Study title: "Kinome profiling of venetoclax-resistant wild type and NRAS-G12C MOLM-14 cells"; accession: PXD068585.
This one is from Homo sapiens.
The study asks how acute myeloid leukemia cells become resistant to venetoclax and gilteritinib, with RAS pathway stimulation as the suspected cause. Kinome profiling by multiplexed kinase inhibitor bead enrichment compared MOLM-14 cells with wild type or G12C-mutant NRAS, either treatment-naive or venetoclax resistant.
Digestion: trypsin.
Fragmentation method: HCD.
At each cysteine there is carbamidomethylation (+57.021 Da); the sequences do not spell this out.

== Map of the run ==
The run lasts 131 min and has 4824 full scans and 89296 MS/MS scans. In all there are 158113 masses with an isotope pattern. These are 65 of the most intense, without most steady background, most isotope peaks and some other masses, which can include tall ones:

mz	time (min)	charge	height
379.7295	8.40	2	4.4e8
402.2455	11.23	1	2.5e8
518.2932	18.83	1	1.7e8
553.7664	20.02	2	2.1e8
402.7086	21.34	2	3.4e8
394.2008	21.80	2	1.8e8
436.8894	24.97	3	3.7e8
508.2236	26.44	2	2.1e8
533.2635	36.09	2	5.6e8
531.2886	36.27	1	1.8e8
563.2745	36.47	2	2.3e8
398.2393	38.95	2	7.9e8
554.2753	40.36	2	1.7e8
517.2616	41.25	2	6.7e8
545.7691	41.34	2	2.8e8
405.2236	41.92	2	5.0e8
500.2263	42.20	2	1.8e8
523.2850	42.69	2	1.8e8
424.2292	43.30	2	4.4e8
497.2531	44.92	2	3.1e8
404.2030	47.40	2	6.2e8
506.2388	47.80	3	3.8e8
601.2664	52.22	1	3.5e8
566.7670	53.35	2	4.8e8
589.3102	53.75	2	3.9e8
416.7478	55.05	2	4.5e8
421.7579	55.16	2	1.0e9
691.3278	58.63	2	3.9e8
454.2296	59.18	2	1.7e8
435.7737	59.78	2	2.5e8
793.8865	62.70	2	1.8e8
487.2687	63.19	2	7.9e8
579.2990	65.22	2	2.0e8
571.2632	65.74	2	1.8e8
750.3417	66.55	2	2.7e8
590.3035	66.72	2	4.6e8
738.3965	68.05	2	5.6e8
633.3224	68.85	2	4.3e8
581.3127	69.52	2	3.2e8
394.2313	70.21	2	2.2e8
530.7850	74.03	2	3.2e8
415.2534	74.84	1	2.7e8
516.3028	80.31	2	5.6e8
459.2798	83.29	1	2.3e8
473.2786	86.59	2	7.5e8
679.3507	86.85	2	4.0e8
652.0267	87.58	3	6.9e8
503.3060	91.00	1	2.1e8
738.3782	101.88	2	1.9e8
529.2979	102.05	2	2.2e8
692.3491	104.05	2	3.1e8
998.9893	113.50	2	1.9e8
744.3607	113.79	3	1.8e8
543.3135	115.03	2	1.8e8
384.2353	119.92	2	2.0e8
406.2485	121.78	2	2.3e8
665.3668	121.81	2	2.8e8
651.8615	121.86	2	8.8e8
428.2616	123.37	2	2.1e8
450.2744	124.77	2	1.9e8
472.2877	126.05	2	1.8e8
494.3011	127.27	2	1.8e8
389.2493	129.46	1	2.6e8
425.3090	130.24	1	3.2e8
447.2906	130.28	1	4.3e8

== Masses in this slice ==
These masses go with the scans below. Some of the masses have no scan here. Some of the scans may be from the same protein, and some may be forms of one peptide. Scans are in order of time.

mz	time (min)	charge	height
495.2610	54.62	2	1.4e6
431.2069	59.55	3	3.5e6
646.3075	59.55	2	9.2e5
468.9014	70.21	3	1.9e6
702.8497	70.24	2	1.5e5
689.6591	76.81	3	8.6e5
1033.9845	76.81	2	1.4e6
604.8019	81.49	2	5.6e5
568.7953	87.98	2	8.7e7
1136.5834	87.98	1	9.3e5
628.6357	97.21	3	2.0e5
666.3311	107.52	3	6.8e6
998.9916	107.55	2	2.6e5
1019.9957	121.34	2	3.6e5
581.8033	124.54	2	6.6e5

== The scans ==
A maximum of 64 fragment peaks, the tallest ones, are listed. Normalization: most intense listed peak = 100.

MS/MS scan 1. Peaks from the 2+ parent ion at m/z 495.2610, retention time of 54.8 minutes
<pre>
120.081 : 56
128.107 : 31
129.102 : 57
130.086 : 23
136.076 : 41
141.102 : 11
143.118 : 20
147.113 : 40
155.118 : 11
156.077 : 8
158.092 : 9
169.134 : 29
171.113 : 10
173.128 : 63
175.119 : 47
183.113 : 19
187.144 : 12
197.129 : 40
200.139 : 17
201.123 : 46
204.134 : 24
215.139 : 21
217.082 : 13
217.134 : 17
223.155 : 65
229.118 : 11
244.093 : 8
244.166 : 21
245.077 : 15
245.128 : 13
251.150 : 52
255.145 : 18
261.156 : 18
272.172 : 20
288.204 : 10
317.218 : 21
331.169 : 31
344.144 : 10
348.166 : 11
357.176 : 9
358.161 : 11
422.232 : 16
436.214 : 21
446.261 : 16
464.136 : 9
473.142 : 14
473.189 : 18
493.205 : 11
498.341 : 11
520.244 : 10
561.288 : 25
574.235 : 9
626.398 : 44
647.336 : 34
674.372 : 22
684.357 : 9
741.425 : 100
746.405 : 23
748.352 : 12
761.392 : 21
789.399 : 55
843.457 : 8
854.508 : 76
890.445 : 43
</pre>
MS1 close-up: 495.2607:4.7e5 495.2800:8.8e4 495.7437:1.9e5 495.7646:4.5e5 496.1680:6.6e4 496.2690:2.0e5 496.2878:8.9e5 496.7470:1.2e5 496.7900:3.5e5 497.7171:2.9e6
First choice: VTDIDELGK (confident)
From: Cyclin-dependent kinase 6 (CDK6, Q00534)
Annotated peaks: a_2 (173.128), y_1-H2O (129.102), y_7 (789.399), b_2 (201.123), y_8 (890.445), y_1 (147.113), y_5 (561.288), y_2 (204.134), y_1-NH3 (130.086), y_6 (674.372), y_3 (317.218), b_2-H2O (183.113), DIDE internal (473.189), y_4 (446.261), IDE internal (358.161), DID internal (344.144)

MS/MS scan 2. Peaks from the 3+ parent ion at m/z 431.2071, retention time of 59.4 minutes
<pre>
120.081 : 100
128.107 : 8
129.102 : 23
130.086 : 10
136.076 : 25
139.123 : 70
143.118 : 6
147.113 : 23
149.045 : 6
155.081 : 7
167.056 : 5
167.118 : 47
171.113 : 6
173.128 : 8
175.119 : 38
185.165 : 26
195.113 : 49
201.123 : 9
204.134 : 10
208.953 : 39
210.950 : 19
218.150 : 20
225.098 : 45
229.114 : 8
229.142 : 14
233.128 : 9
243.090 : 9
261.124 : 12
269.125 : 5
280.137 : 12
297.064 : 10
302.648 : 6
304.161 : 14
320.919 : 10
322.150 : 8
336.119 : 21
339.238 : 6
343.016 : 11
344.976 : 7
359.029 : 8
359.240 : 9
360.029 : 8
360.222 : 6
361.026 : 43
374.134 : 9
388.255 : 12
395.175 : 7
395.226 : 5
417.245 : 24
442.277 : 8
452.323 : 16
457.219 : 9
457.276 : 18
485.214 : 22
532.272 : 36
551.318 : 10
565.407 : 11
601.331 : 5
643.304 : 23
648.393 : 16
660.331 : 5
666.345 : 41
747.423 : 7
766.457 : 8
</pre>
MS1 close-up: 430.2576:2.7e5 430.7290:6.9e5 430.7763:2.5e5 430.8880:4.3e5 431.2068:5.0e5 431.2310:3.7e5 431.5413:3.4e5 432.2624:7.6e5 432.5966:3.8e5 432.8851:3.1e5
First choice: SHPYFQDLER (confident)
From: Cyclin-dependent kinase 6 (CDK6, Q00534)
Annotated peaks: imm F (120.081), b_2 (225.098), y_1 (175.119), y_4 (532.272), imm Y (136.076), y_3 (417.245), y_5-NH3 (643.304), b_4 (485.214), y_2 (304.161), a_4 (457.219), b_3 (322.150), y_5 (660.331)

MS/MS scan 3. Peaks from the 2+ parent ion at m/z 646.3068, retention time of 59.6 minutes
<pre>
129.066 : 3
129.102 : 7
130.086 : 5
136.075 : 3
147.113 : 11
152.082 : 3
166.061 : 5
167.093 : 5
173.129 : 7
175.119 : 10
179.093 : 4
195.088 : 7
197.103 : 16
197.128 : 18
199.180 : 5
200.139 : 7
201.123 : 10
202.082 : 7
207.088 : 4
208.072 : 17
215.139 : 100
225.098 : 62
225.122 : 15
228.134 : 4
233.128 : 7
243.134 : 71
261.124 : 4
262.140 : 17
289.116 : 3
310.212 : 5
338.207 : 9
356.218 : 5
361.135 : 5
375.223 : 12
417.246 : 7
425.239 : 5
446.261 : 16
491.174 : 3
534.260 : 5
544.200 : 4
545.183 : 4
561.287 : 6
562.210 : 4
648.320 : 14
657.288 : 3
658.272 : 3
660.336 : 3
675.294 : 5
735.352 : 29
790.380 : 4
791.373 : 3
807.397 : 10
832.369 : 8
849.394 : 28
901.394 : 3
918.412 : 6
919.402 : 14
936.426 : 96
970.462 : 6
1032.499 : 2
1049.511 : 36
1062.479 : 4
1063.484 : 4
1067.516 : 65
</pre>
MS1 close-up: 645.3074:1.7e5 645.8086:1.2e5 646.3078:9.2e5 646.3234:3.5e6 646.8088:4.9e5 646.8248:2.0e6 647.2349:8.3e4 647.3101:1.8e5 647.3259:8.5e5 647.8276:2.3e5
Same neutral mass as scan 2, at another charge and at about the same time. Recurring here: that scan's b_2, y_1, y_3 and y_5.
First choice: SHPYFQDLER (confident)
From: Cyclin-dependent kinase 6 (CDK6, Q00534)
Annotated peaks: y_8 (1067.516), b_2 (225.098), y_8-H2O (1049.511), a_2 (197.103), y_1 (175.119), y_6 (807.397), y_3 (417.246), y_7 (970.462), y_8(2+) (534.260), y_6-NH3 (790.380), b_2-H2O (207.088), y_5 (660.336), imm Y (136.075)

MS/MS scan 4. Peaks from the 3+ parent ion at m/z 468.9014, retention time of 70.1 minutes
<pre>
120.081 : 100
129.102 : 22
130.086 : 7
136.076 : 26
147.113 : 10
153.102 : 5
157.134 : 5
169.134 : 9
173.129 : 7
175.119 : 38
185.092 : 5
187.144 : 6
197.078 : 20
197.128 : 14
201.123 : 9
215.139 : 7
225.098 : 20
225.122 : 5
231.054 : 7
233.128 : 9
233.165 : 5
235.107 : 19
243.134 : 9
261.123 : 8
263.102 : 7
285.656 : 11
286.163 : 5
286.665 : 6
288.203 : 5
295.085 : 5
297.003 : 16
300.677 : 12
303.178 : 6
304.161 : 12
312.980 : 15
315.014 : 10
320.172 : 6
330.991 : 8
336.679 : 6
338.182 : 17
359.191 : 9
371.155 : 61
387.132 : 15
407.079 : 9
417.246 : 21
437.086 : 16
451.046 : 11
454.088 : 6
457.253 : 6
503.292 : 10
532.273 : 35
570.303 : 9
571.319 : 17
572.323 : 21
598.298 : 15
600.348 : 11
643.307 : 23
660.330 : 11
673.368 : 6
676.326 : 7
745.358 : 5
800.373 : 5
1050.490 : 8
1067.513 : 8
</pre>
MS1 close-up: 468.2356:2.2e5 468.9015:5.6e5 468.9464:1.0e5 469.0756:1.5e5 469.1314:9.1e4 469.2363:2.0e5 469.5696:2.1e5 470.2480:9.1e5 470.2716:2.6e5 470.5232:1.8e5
Relative to scan 2, the neutral mass is about 113.08 Da heavier. Shared peaks include scan 2's y_1, y_2, y_3, y_4 and y_5. Shifted by that mass: scan 2's b_2 to 338.182 (b_3 here), b_4 to 598.298 (b_5 here).
First choice: LSHPYFQDLER (confident)
From: Cyclin-dependent kinase 6 (CDK6, Q00534)
Annotated peaks: imm F (120.081), y_1 (175.119), y_4 (532.273), imm Y (136.076), y_5-NH3 (643.307), y_3 (417.246), b_3 (338.182), b_5 (598.298), y_2 (304.161), y_5 (660.330), b_2 (201.123), a_5 (570.303), y_8-NH3 (1050.490), y_8 (1067.513), a_2 (173.129), b_3-H2O (320.172)

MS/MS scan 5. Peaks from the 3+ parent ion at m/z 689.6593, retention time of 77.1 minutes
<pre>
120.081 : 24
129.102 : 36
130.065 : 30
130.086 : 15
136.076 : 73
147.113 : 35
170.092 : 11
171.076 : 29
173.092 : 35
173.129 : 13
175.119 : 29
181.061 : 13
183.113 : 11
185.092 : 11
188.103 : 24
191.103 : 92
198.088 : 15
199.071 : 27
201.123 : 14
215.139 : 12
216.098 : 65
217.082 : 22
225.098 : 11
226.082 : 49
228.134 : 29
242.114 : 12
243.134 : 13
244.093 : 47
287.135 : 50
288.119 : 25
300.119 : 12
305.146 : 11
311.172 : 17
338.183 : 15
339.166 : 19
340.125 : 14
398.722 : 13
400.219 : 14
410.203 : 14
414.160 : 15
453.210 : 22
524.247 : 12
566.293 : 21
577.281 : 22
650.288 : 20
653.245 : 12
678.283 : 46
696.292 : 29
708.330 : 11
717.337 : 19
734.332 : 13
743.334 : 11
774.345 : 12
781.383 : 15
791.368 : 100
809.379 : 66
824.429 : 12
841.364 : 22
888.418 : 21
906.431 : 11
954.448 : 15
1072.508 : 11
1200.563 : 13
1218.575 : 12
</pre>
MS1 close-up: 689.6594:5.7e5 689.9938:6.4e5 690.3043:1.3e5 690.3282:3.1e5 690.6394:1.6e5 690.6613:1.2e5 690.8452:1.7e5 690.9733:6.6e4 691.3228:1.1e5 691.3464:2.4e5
First choice: ENLDSHLPPSQNTSELNTA (fairly confident)
From: Cyclin-dependent kinase 6 (CDK6, Q00534)
Annotated peaks: b_7-H2O (791.368), y_2 (191.103), b_7 (809.379), a_2 (216.098), y_3-H2O (287.135), b_2-H2O (226.082), b_2 (244.093), b_6-H2O (678.283), y_2-H2O (173.092), b_6 (696.292), NL internal (228.134), SE-H2O internal (199.071), y_3-NH3 (288.119), LDSH internal (453.210), SE internal (217.082), b_8-H2O (888.418), b_3-H2O (339.166), b_13(2+) (717.337), a_7 (781.383), SHL internal (338.183), DSH internal (340.125), PPSQ internal (410.203), y_4-H2O (400.219), b_11-H2O (1200.563), EL internal (243.134), PPSQN internal (524.247), EL-CO internal (215.139), b_11 (1218.575), y_3 (305.146), PS internal (185.092), SH internal (225.098), b_8 (906.431), b_10-H2O (1072.508), b_13-H2O(2+) (708.330)

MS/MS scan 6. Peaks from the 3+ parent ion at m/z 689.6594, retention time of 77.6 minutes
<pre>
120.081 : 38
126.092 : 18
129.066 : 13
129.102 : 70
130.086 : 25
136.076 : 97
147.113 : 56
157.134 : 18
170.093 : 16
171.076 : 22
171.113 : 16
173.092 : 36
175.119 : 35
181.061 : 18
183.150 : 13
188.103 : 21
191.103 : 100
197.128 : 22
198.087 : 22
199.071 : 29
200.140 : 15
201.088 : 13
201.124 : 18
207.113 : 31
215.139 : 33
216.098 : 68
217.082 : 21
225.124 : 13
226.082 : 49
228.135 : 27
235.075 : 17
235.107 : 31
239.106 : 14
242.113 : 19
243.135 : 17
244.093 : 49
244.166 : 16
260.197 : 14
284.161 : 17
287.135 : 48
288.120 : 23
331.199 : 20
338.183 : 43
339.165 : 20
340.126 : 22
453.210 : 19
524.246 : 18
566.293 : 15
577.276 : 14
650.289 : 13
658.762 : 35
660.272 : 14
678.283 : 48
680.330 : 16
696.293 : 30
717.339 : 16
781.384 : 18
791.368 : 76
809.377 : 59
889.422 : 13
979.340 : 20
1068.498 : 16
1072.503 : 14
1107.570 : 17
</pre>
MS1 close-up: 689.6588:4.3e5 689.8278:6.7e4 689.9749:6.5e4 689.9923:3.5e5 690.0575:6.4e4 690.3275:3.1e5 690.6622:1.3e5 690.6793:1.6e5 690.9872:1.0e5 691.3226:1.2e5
The same precursor as scan 5. Shared peaks include scan 5's b_2, b_6, b_7, b_13(2+) and y_2.
First choice: ENLDSHLPPSQNTSELNTA (fairly confident)
From: Cyclin-dependent kinase 6 (CDK6, Q00534)
Annotated peaks: y_2 (191.103), b_7-H2O (791.368), a_2 (216.098), b_7 (809.377), b_2 (244.093), b_2-H2O (226.082), b_6-H2O (678.283), y_3-H2O (287.135), SHL internal (338.183), y_2-H2O (173.092), b_6 (696.293), y_3-NH3 (288.120), DSH internal (340.126), b_3-H2O (339.165), LDSH internal (453.210), a_7 (781.384), PPSQN internal (524.246), b_13(2+) (717.339), b_10-H2O (1072.503)

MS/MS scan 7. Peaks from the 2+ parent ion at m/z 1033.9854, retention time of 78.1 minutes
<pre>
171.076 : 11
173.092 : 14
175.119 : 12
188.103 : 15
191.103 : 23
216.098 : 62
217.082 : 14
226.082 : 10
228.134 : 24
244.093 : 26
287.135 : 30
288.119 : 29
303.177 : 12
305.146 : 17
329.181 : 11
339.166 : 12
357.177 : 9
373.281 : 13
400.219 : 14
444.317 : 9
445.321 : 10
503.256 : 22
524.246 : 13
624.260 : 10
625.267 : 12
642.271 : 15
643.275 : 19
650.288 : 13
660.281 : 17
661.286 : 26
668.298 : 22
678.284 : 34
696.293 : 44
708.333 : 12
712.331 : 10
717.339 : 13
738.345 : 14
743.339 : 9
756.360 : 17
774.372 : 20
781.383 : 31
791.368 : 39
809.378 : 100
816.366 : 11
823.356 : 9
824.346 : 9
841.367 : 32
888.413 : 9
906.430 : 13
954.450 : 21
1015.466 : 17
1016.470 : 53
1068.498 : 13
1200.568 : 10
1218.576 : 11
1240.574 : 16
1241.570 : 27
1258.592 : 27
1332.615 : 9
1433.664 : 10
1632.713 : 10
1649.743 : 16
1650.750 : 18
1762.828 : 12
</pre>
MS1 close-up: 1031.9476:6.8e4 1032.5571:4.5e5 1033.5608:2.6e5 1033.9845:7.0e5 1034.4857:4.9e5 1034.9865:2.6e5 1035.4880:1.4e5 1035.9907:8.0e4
The same neutral mass as scan 6, at another charge and at about the same time. The peaks in common include scan 6's b_2, b_6, b_7, b_13(2+) and y_2.
First choice: ENLDSHLPPSQNTSELNTA (confident)
From: Cyclin-dependent kinase 6 (CDK6, Q00534)
Annotated peaks: b_7 (809.378), a_2 (216.098), b_6 (696.293), b_7-H2O (791.368), b_6-H2O (678.284), a_7 (781.383), y_3-H2O (287.135), y_3-NH3 (288.119), y_12 (1258.592), y_12-NH3 (1241.570), b_2 (244.093), NL internal (228.134), y_2 (191.103), a_6 (668.298), b_15 M+1 (1650.750), y_3 (305.146), y_12-H2O (1240.574), b_15 (1649.743), y_2-H2O (173.092), SE internal (217.082), y_4-H2O (400.219), b_8 (906.430), PPSQN internal (524.246), b_13(2+) (717.339), b_16 (1762.828), b_3-H2O (339.166), b_13-H2O(2+) (708.333), b_15-H2O(2+) (816.366), a_3 (329.181), b_11 (1218.576), b_11-H2O (1200.568), b_2-H2O (226.082), b_15-NH3 (1632.713), b_13 (1433.664), b_12 (1332.615), b_8-H2O (888.413), b_3 (357.177)

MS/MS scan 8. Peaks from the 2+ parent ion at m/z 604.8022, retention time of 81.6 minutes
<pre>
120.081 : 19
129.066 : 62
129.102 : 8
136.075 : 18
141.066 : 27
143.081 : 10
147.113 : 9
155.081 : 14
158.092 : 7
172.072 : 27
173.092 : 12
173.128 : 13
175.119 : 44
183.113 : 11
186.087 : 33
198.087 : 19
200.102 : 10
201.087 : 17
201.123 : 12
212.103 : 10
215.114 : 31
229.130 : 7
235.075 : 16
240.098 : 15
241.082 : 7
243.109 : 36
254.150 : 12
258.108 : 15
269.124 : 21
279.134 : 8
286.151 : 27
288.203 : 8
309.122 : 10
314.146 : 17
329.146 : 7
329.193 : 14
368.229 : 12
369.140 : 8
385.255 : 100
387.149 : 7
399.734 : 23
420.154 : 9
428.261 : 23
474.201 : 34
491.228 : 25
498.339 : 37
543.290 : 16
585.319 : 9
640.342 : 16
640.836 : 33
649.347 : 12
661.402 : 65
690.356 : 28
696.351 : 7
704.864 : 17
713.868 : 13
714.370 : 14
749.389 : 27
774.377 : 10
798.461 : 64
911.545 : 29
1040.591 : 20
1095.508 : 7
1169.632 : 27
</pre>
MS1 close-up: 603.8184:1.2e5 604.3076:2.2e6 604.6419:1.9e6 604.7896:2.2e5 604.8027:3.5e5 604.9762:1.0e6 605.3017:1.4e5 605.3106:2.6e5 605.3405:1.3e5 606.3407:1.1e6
First choice: ISAYSALSHPY (leaning)
From: Cyclin-dependent kinase 6 (CDK6, Q00534), if the peptide is right
Annotated peaks: imm Y (136.075), a_2 (173.128), b_3-H2O (254.150), b_2 (201.123), b_2-H2O (183.113), y_7 (774.377), y_2 (279.134), y_10 (1095.508)

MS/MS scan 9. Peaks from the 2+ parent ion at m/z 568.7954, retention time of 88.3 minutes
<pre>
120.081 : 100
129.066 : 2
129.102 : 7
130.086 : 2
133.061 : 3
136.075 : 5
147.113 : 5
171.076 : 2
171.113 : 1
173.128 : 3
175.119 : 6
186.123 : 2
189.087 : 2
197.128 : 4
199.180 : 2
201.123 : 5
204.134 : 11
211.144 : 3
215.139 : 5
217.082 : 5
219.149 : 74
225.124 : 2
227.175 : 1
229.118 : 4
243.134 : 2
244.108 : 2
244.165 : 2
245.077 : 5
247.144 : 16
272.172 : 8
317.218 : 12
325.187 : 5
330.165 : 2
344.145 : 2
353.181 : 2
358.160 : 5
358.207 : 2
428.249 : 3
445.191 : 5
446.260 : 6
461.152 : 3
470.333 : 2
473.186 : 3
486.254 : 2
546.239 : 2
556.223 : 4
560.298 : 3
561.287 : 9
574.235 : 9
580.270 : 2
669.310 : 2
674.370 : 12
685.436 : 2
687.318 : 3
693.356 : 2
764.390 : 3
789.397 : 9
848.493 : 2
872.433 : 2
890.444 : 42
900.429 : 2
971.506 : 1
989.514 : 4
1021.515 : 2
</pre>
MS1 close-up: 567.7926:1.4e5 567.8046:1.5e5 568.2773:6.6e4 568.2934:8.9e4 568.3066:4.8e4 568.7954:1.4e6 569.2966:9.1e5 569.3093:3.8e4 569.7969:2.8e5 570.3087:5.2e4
Compared with scan 1, the neutral mass is about 147.07 Da heavier. Shared peaks include scan 1's y_1, y_2, y_3, y_4, y_5, y_6, y_7 and y_8.
First choice: FVTDIDELGK (confident)
From: Cyclin-dependent kinase 6 (CDK6, Q00534)
Annotated peaks: imm F (120.081), a_2 (219.149), y_8 (890.444), b_2 (247.144), y_6 (674.370), y_3 (317.218), y_2 (204.134), y_5 (561.287), y_7 (789.397), y_1-H2O (129.102), y_4 (446.260), TD internal (217.082), IDE internal (358.160), y_1 (147.113), EL-CO internal (215.139), DE internal (245.077), TDID internal (445.191), VT internal (201.123), y_9 (989.514), DI internal (229.118), VT-CO internal (173.128), y_4-H2O (428.249), DIDE internal (473.186), TDI internal (330.165), y_1-NH3 (130.086), y_8-H2O (872.433), TD-CO internal (189.087), EL internal (243.134), y_2-H2O (186.123), EL-H2O internal (225.124), DID internal (344.145), y_9-H2O(2+) (486.254), y_9-H2O (971.506), LG internal (171.113)

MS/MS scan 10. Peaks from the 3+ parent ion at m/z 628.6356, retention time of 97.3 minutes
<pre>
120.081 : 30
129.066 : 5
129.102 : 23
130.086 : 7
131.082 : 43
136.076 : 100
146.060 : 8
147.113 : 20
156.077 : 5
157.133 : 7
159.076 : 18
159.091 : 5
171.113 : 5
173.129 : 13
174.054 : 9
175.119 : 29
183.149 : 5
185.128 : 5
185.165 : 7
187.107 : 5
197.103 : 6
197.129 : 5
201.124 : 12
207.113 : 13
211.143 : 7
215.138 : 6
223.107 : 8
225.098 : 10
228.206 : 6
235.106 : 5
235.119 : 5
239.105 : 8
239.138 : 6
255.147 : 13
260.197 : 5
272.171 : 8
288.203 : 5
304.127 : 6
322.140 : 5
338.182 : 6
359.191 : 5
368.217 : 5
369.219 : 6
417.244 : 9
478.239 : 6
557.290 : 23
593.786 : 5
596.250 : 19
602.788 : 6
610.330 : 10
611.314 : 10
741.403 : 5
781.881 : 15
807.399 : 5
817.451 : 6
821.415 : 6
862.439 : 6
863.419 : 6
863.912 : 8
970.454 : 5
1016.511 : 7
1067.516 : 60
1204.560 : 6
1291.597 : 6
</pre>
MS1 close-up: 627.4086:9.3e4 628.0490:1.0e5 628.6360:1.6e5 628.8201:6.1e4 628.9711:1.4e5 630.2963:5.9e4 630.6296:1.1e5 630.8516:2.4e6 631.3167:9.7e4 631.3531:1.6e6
Compared with scan 4, this peptide measures about 479.20 Da heavier. Shared peaks include that scan's y_1, y_3 and y_8.
First choice: SAYSALSHPYFQDLER (confident)
From: Cyclin-dependent kinase 6 (CDK6, Q00534)
Annotated peaks: imm Y (136.076), y_8 (1067.516), a_2 (131.082), imm F (120.081), y_1 (175.119), b_2 (159.076), y_13(2+) (781.881), LS-CO internal (173.129), AY-CO internal (207.113), LS internal (201.124), SH internal (225.098), y_3 (417.244), AL-CO internal (157.133), y_14(2+) (863.419), SH-CO internal (197.103), b_3-H2O (304.127), y_10 (1291.597), y_9 (1204.560), y_9(2+) (602.788), LSH internal (338.182), AL internal (185.128), y_6 (807.399), y_9-H2O(2+) (593.786), b_3 (322.140), AY internal (235.106), SALS internal (359.191), y_7 (970.454), HP internal (235.119)

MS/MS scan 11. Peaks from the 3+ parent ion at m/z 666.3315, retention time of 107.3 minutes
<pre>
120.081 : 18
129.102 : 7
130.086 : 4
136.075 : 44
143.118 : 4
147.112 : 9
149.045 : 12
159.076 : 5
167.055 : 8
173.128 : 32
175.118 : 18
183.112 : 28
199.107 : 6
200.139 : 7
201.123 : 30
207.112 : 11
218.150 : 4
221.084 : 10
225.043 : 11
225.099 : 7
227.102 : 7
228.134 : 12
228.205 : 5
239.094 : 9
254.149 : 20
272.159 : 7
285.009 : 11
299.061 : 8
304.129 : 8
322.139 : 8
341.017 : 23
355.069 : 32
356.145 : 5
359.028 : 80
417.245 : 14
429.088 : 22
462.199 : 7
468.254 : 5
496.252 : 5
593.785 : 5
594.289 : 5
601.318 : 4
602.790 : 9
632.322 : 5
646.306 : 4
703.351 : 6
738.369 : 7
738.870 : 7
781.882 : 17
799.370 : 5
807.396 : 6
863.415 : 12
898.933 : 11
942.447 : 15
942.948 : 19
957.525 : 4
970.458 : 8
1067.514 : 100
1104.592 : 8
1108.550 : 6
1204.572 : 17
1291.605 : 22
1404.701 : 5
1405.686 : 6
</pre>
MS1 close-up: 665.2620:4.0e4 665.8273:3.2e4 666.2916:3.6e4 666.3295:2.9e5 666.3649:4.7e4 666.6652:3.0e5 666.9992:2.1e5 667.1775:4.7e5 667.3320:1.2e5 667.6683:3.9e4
Relative to scan 10, this peptide measures about 113.09 Da heavier. Recurring here: that scan's y_6, y_7, y_8, y_9, y_9(2+), y_10, y_13(2+) and y_14(2+). Shifted by that mass: scan 10's b_2 to 272.159 (b_3 here).
First choice: ISAYSALSHPYFQDLER (confident)
From: Cyclin-dependent kinase 6 (CDK6, Q00534)
Annotated peaks: y_8 (1067.514), imm Y (136.075), a_2 (173.128), b_2 (201.123), b_2-H2O (183.112), y_10 (1291.605), b_3-H2O (254.149), y_16(2+) M+1 (942.948), imm F (120.081), y_1 (175.118), y_9 (1204.572), y_13(2+) (781.882), y_16(2+) (942.447), y_3 (417.245), y_14(2+) (863.415), y_15(2+) (898.933), y_9(2+) (602.790), SAY-H2O internal (304.129), y_7 (970.458), SAY internal (322.139), b_3 (272.159), y_12(2+) M+1 (738.870), SH internal (225.099), y_12(2+) (738.369), y_6 (807.396), SA internal (159.076), y_9-H2O(2+) M+1 (594.289), y_9-H2O(2+) (593.785), y_10(2+) (646.306)

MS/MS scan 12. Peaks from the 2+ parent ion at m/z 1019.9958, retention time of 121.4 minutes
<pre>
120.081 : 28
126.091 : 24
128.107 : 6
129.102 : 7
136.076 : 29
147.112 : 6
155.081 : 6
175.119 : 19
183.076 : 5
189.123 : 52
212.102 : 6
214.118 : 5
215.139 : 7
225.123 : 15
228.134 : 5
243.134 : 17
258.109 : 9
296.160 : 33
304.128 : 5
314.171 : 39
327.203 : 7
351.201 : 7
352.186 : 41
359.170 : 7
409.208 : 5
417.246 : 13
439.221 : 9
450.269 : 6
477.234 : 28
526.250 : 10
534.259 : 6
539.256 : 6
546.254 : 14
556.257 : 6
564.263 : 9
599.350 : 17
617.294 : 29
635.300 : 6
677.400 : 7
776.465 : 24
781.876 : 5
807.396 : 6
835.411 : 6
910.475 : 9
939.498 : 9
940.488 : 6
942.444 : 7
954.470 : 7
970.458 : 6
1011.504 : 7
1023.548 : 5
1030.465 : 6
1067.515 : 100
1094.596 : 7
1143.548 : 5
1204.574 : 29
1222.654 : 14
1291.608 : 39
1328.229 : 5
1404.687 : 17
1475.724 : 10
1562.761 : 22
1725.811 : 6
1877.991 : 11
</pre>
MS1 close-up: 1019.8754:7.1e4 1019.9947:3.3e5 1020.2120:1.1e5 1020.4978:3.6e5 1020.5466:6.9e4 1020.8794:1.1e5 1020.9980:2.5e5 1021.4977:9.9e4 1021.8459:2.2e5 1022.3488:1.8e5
Against scan 11, the neutral mass is about 42.00 Da heavier. The peaks in common include that scan's y_3, y_6, y_7, y_8, y_9, y_10, y_13(2+) and y_16(2+). Shifted by that mass: that scan's b_2 to 243.134, b_3 to 314.171.
First choice: [Acetyl]-ISAYSALSHPYFQDLER (fairly confident)
From: Cyclin-dependent kinase 6 (CDK6, Q00534)
Annotated peaks: y_8 (1067.515), y_10 (1291.608), b_3 (314.171), b_3-H2O (296.160), b_6-H2O (617.294), imm Y (136.076), y_9 (1204.574), b_4 (477.234), imm F (120.081), y_13 (1562.761), y_1 (175.119), y_11 (1404.687), b_2 (243.134), b_2-H2O (225.123), b_5-H2O (546.254), y_3 (417.246), y_12 (1475.724), b_5 (564.263), b_9-H2O (954.470), y_16(2+) (942.444), a_2 (215.139), a_1 (128.107), y_7 (970.458), y_6 (807.396), b_8 (835.411), y_14 (1725.811), b_6 (635.300), y_8(2+) (534.259), y_13(2+) (781.876)

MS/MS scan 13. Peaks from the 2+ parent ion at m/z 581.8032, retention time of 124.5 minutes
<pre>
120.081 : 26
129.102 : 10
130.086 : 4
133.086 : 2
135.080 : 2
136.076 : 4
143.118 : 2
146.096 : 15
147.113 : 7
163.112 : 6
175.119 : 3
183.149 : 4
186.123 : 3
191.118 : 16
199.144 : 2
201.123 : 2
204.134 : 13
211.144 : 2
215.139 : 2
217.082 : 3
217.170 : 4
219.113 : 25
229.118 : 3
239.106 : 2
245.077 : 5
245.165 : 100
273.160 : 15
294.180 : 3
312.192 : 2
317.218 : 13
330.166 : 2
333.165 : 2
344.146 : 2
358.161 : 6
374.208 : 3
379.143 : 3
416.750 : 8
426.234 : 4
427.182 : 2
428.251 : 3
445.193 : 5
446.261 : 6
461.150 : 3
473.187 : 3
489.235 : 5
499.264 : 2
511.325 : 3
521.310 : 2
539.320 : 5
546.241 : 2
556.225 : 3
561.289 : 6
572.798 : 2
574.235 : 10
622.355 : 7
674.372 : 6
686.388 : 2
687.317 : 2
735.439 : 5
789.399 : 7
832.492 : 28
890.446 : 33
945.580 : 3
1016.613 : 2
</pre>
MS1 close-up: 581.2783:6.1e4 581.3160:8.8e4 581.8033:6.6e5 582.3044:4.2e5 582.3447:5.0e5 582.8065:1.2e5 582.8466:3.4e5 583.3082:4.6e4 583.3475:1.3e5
Against scan 9, the neutral mass is about 26.02 Da heavier. The peaks in common include that scan's y_1, y_2, y_3, y_4, y_5, y_6, y_7 and y_8. Moved by the same mass: that scan's b_2 to 273.160.
First choice: [Delta:H(2)C(2)]-FVTDIDELGK (fairly confident)
From: Cyclin-dependent kinase 6 (CDK6, Q00534)
Annotated peaks: a_2 (245.165), y_8 (890.446), imm F (120.081), a_1 (146.096), b_2 (273.160), y_3 (317.218), y_2 (204.134), y_1-H2O (129.102), y_1 (147.113), y_7 (789.399), y_4 (446.261), IDE internal (358.161), y_6 (674.372), y_5 (561.289), TDID internal (445.193), DE internal (245.077), b_4 (489.235), y_1-NH3 (130.086), TD internal (217.082), DI internal (229.118), y_2-H2O (186.123), y_4-H2O (428.251), b_3 (374.208), DIDE internal (473.187), VT internal (201.123), DID internal (344.146), TDI internal (330.166), prec-H2O(2+) (572.798)

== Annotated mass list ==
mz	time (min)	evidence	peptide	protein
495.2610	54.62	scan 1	VTDIDELGK	CDK6
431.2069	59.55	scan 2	SHPYFQDLER	CDK6
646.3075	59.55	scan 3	SHPYFQDLER	CDK6
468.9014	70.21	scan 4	LSHPYFQDLER	CDK6
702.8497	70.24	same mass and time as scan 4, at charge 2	LSHPYFQDLER	CDK6
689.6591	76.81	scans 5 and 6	ENLDSHLPPSQNTSELNTA	CDK6
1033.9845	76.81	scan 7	ENLDSHLPPSQNTSELNTA	CDK6
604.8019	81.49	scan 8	ISAYSALSHPY (uncertain)	CDK6, if the peptide is right
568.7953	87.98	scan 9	FVTDIDELGK	CDK6
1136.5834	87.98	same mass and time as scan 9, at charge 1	FVTDIDELGK	CDK6
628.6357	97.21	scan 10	SAYSALSHPYFQDLER	CDK6
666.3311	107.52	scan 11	ISAYSALSHPYFQDLER	CDK6
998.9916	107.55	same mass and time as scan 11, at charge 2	ISAYSALSHPYFQDLER	CDK6
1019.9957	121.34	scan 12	[Acetyl]-ISAYSALSHPYFQDLER	CDK6
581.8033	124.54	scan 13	[Delta:H(2)C(2)]-FVTDIDELGK	CDK6

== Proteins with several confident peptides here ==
- Scans 1, 2, 3, 4, 5, 6, 7, 9, 10, 11, 12 and 13: 7 peptides of Cyclin-dependent kinase 6 (CDK6, Q00534). These scans cover residues 265-274, 289-305 and 308-326 of its 326 residues. Scan 8 may belong here too.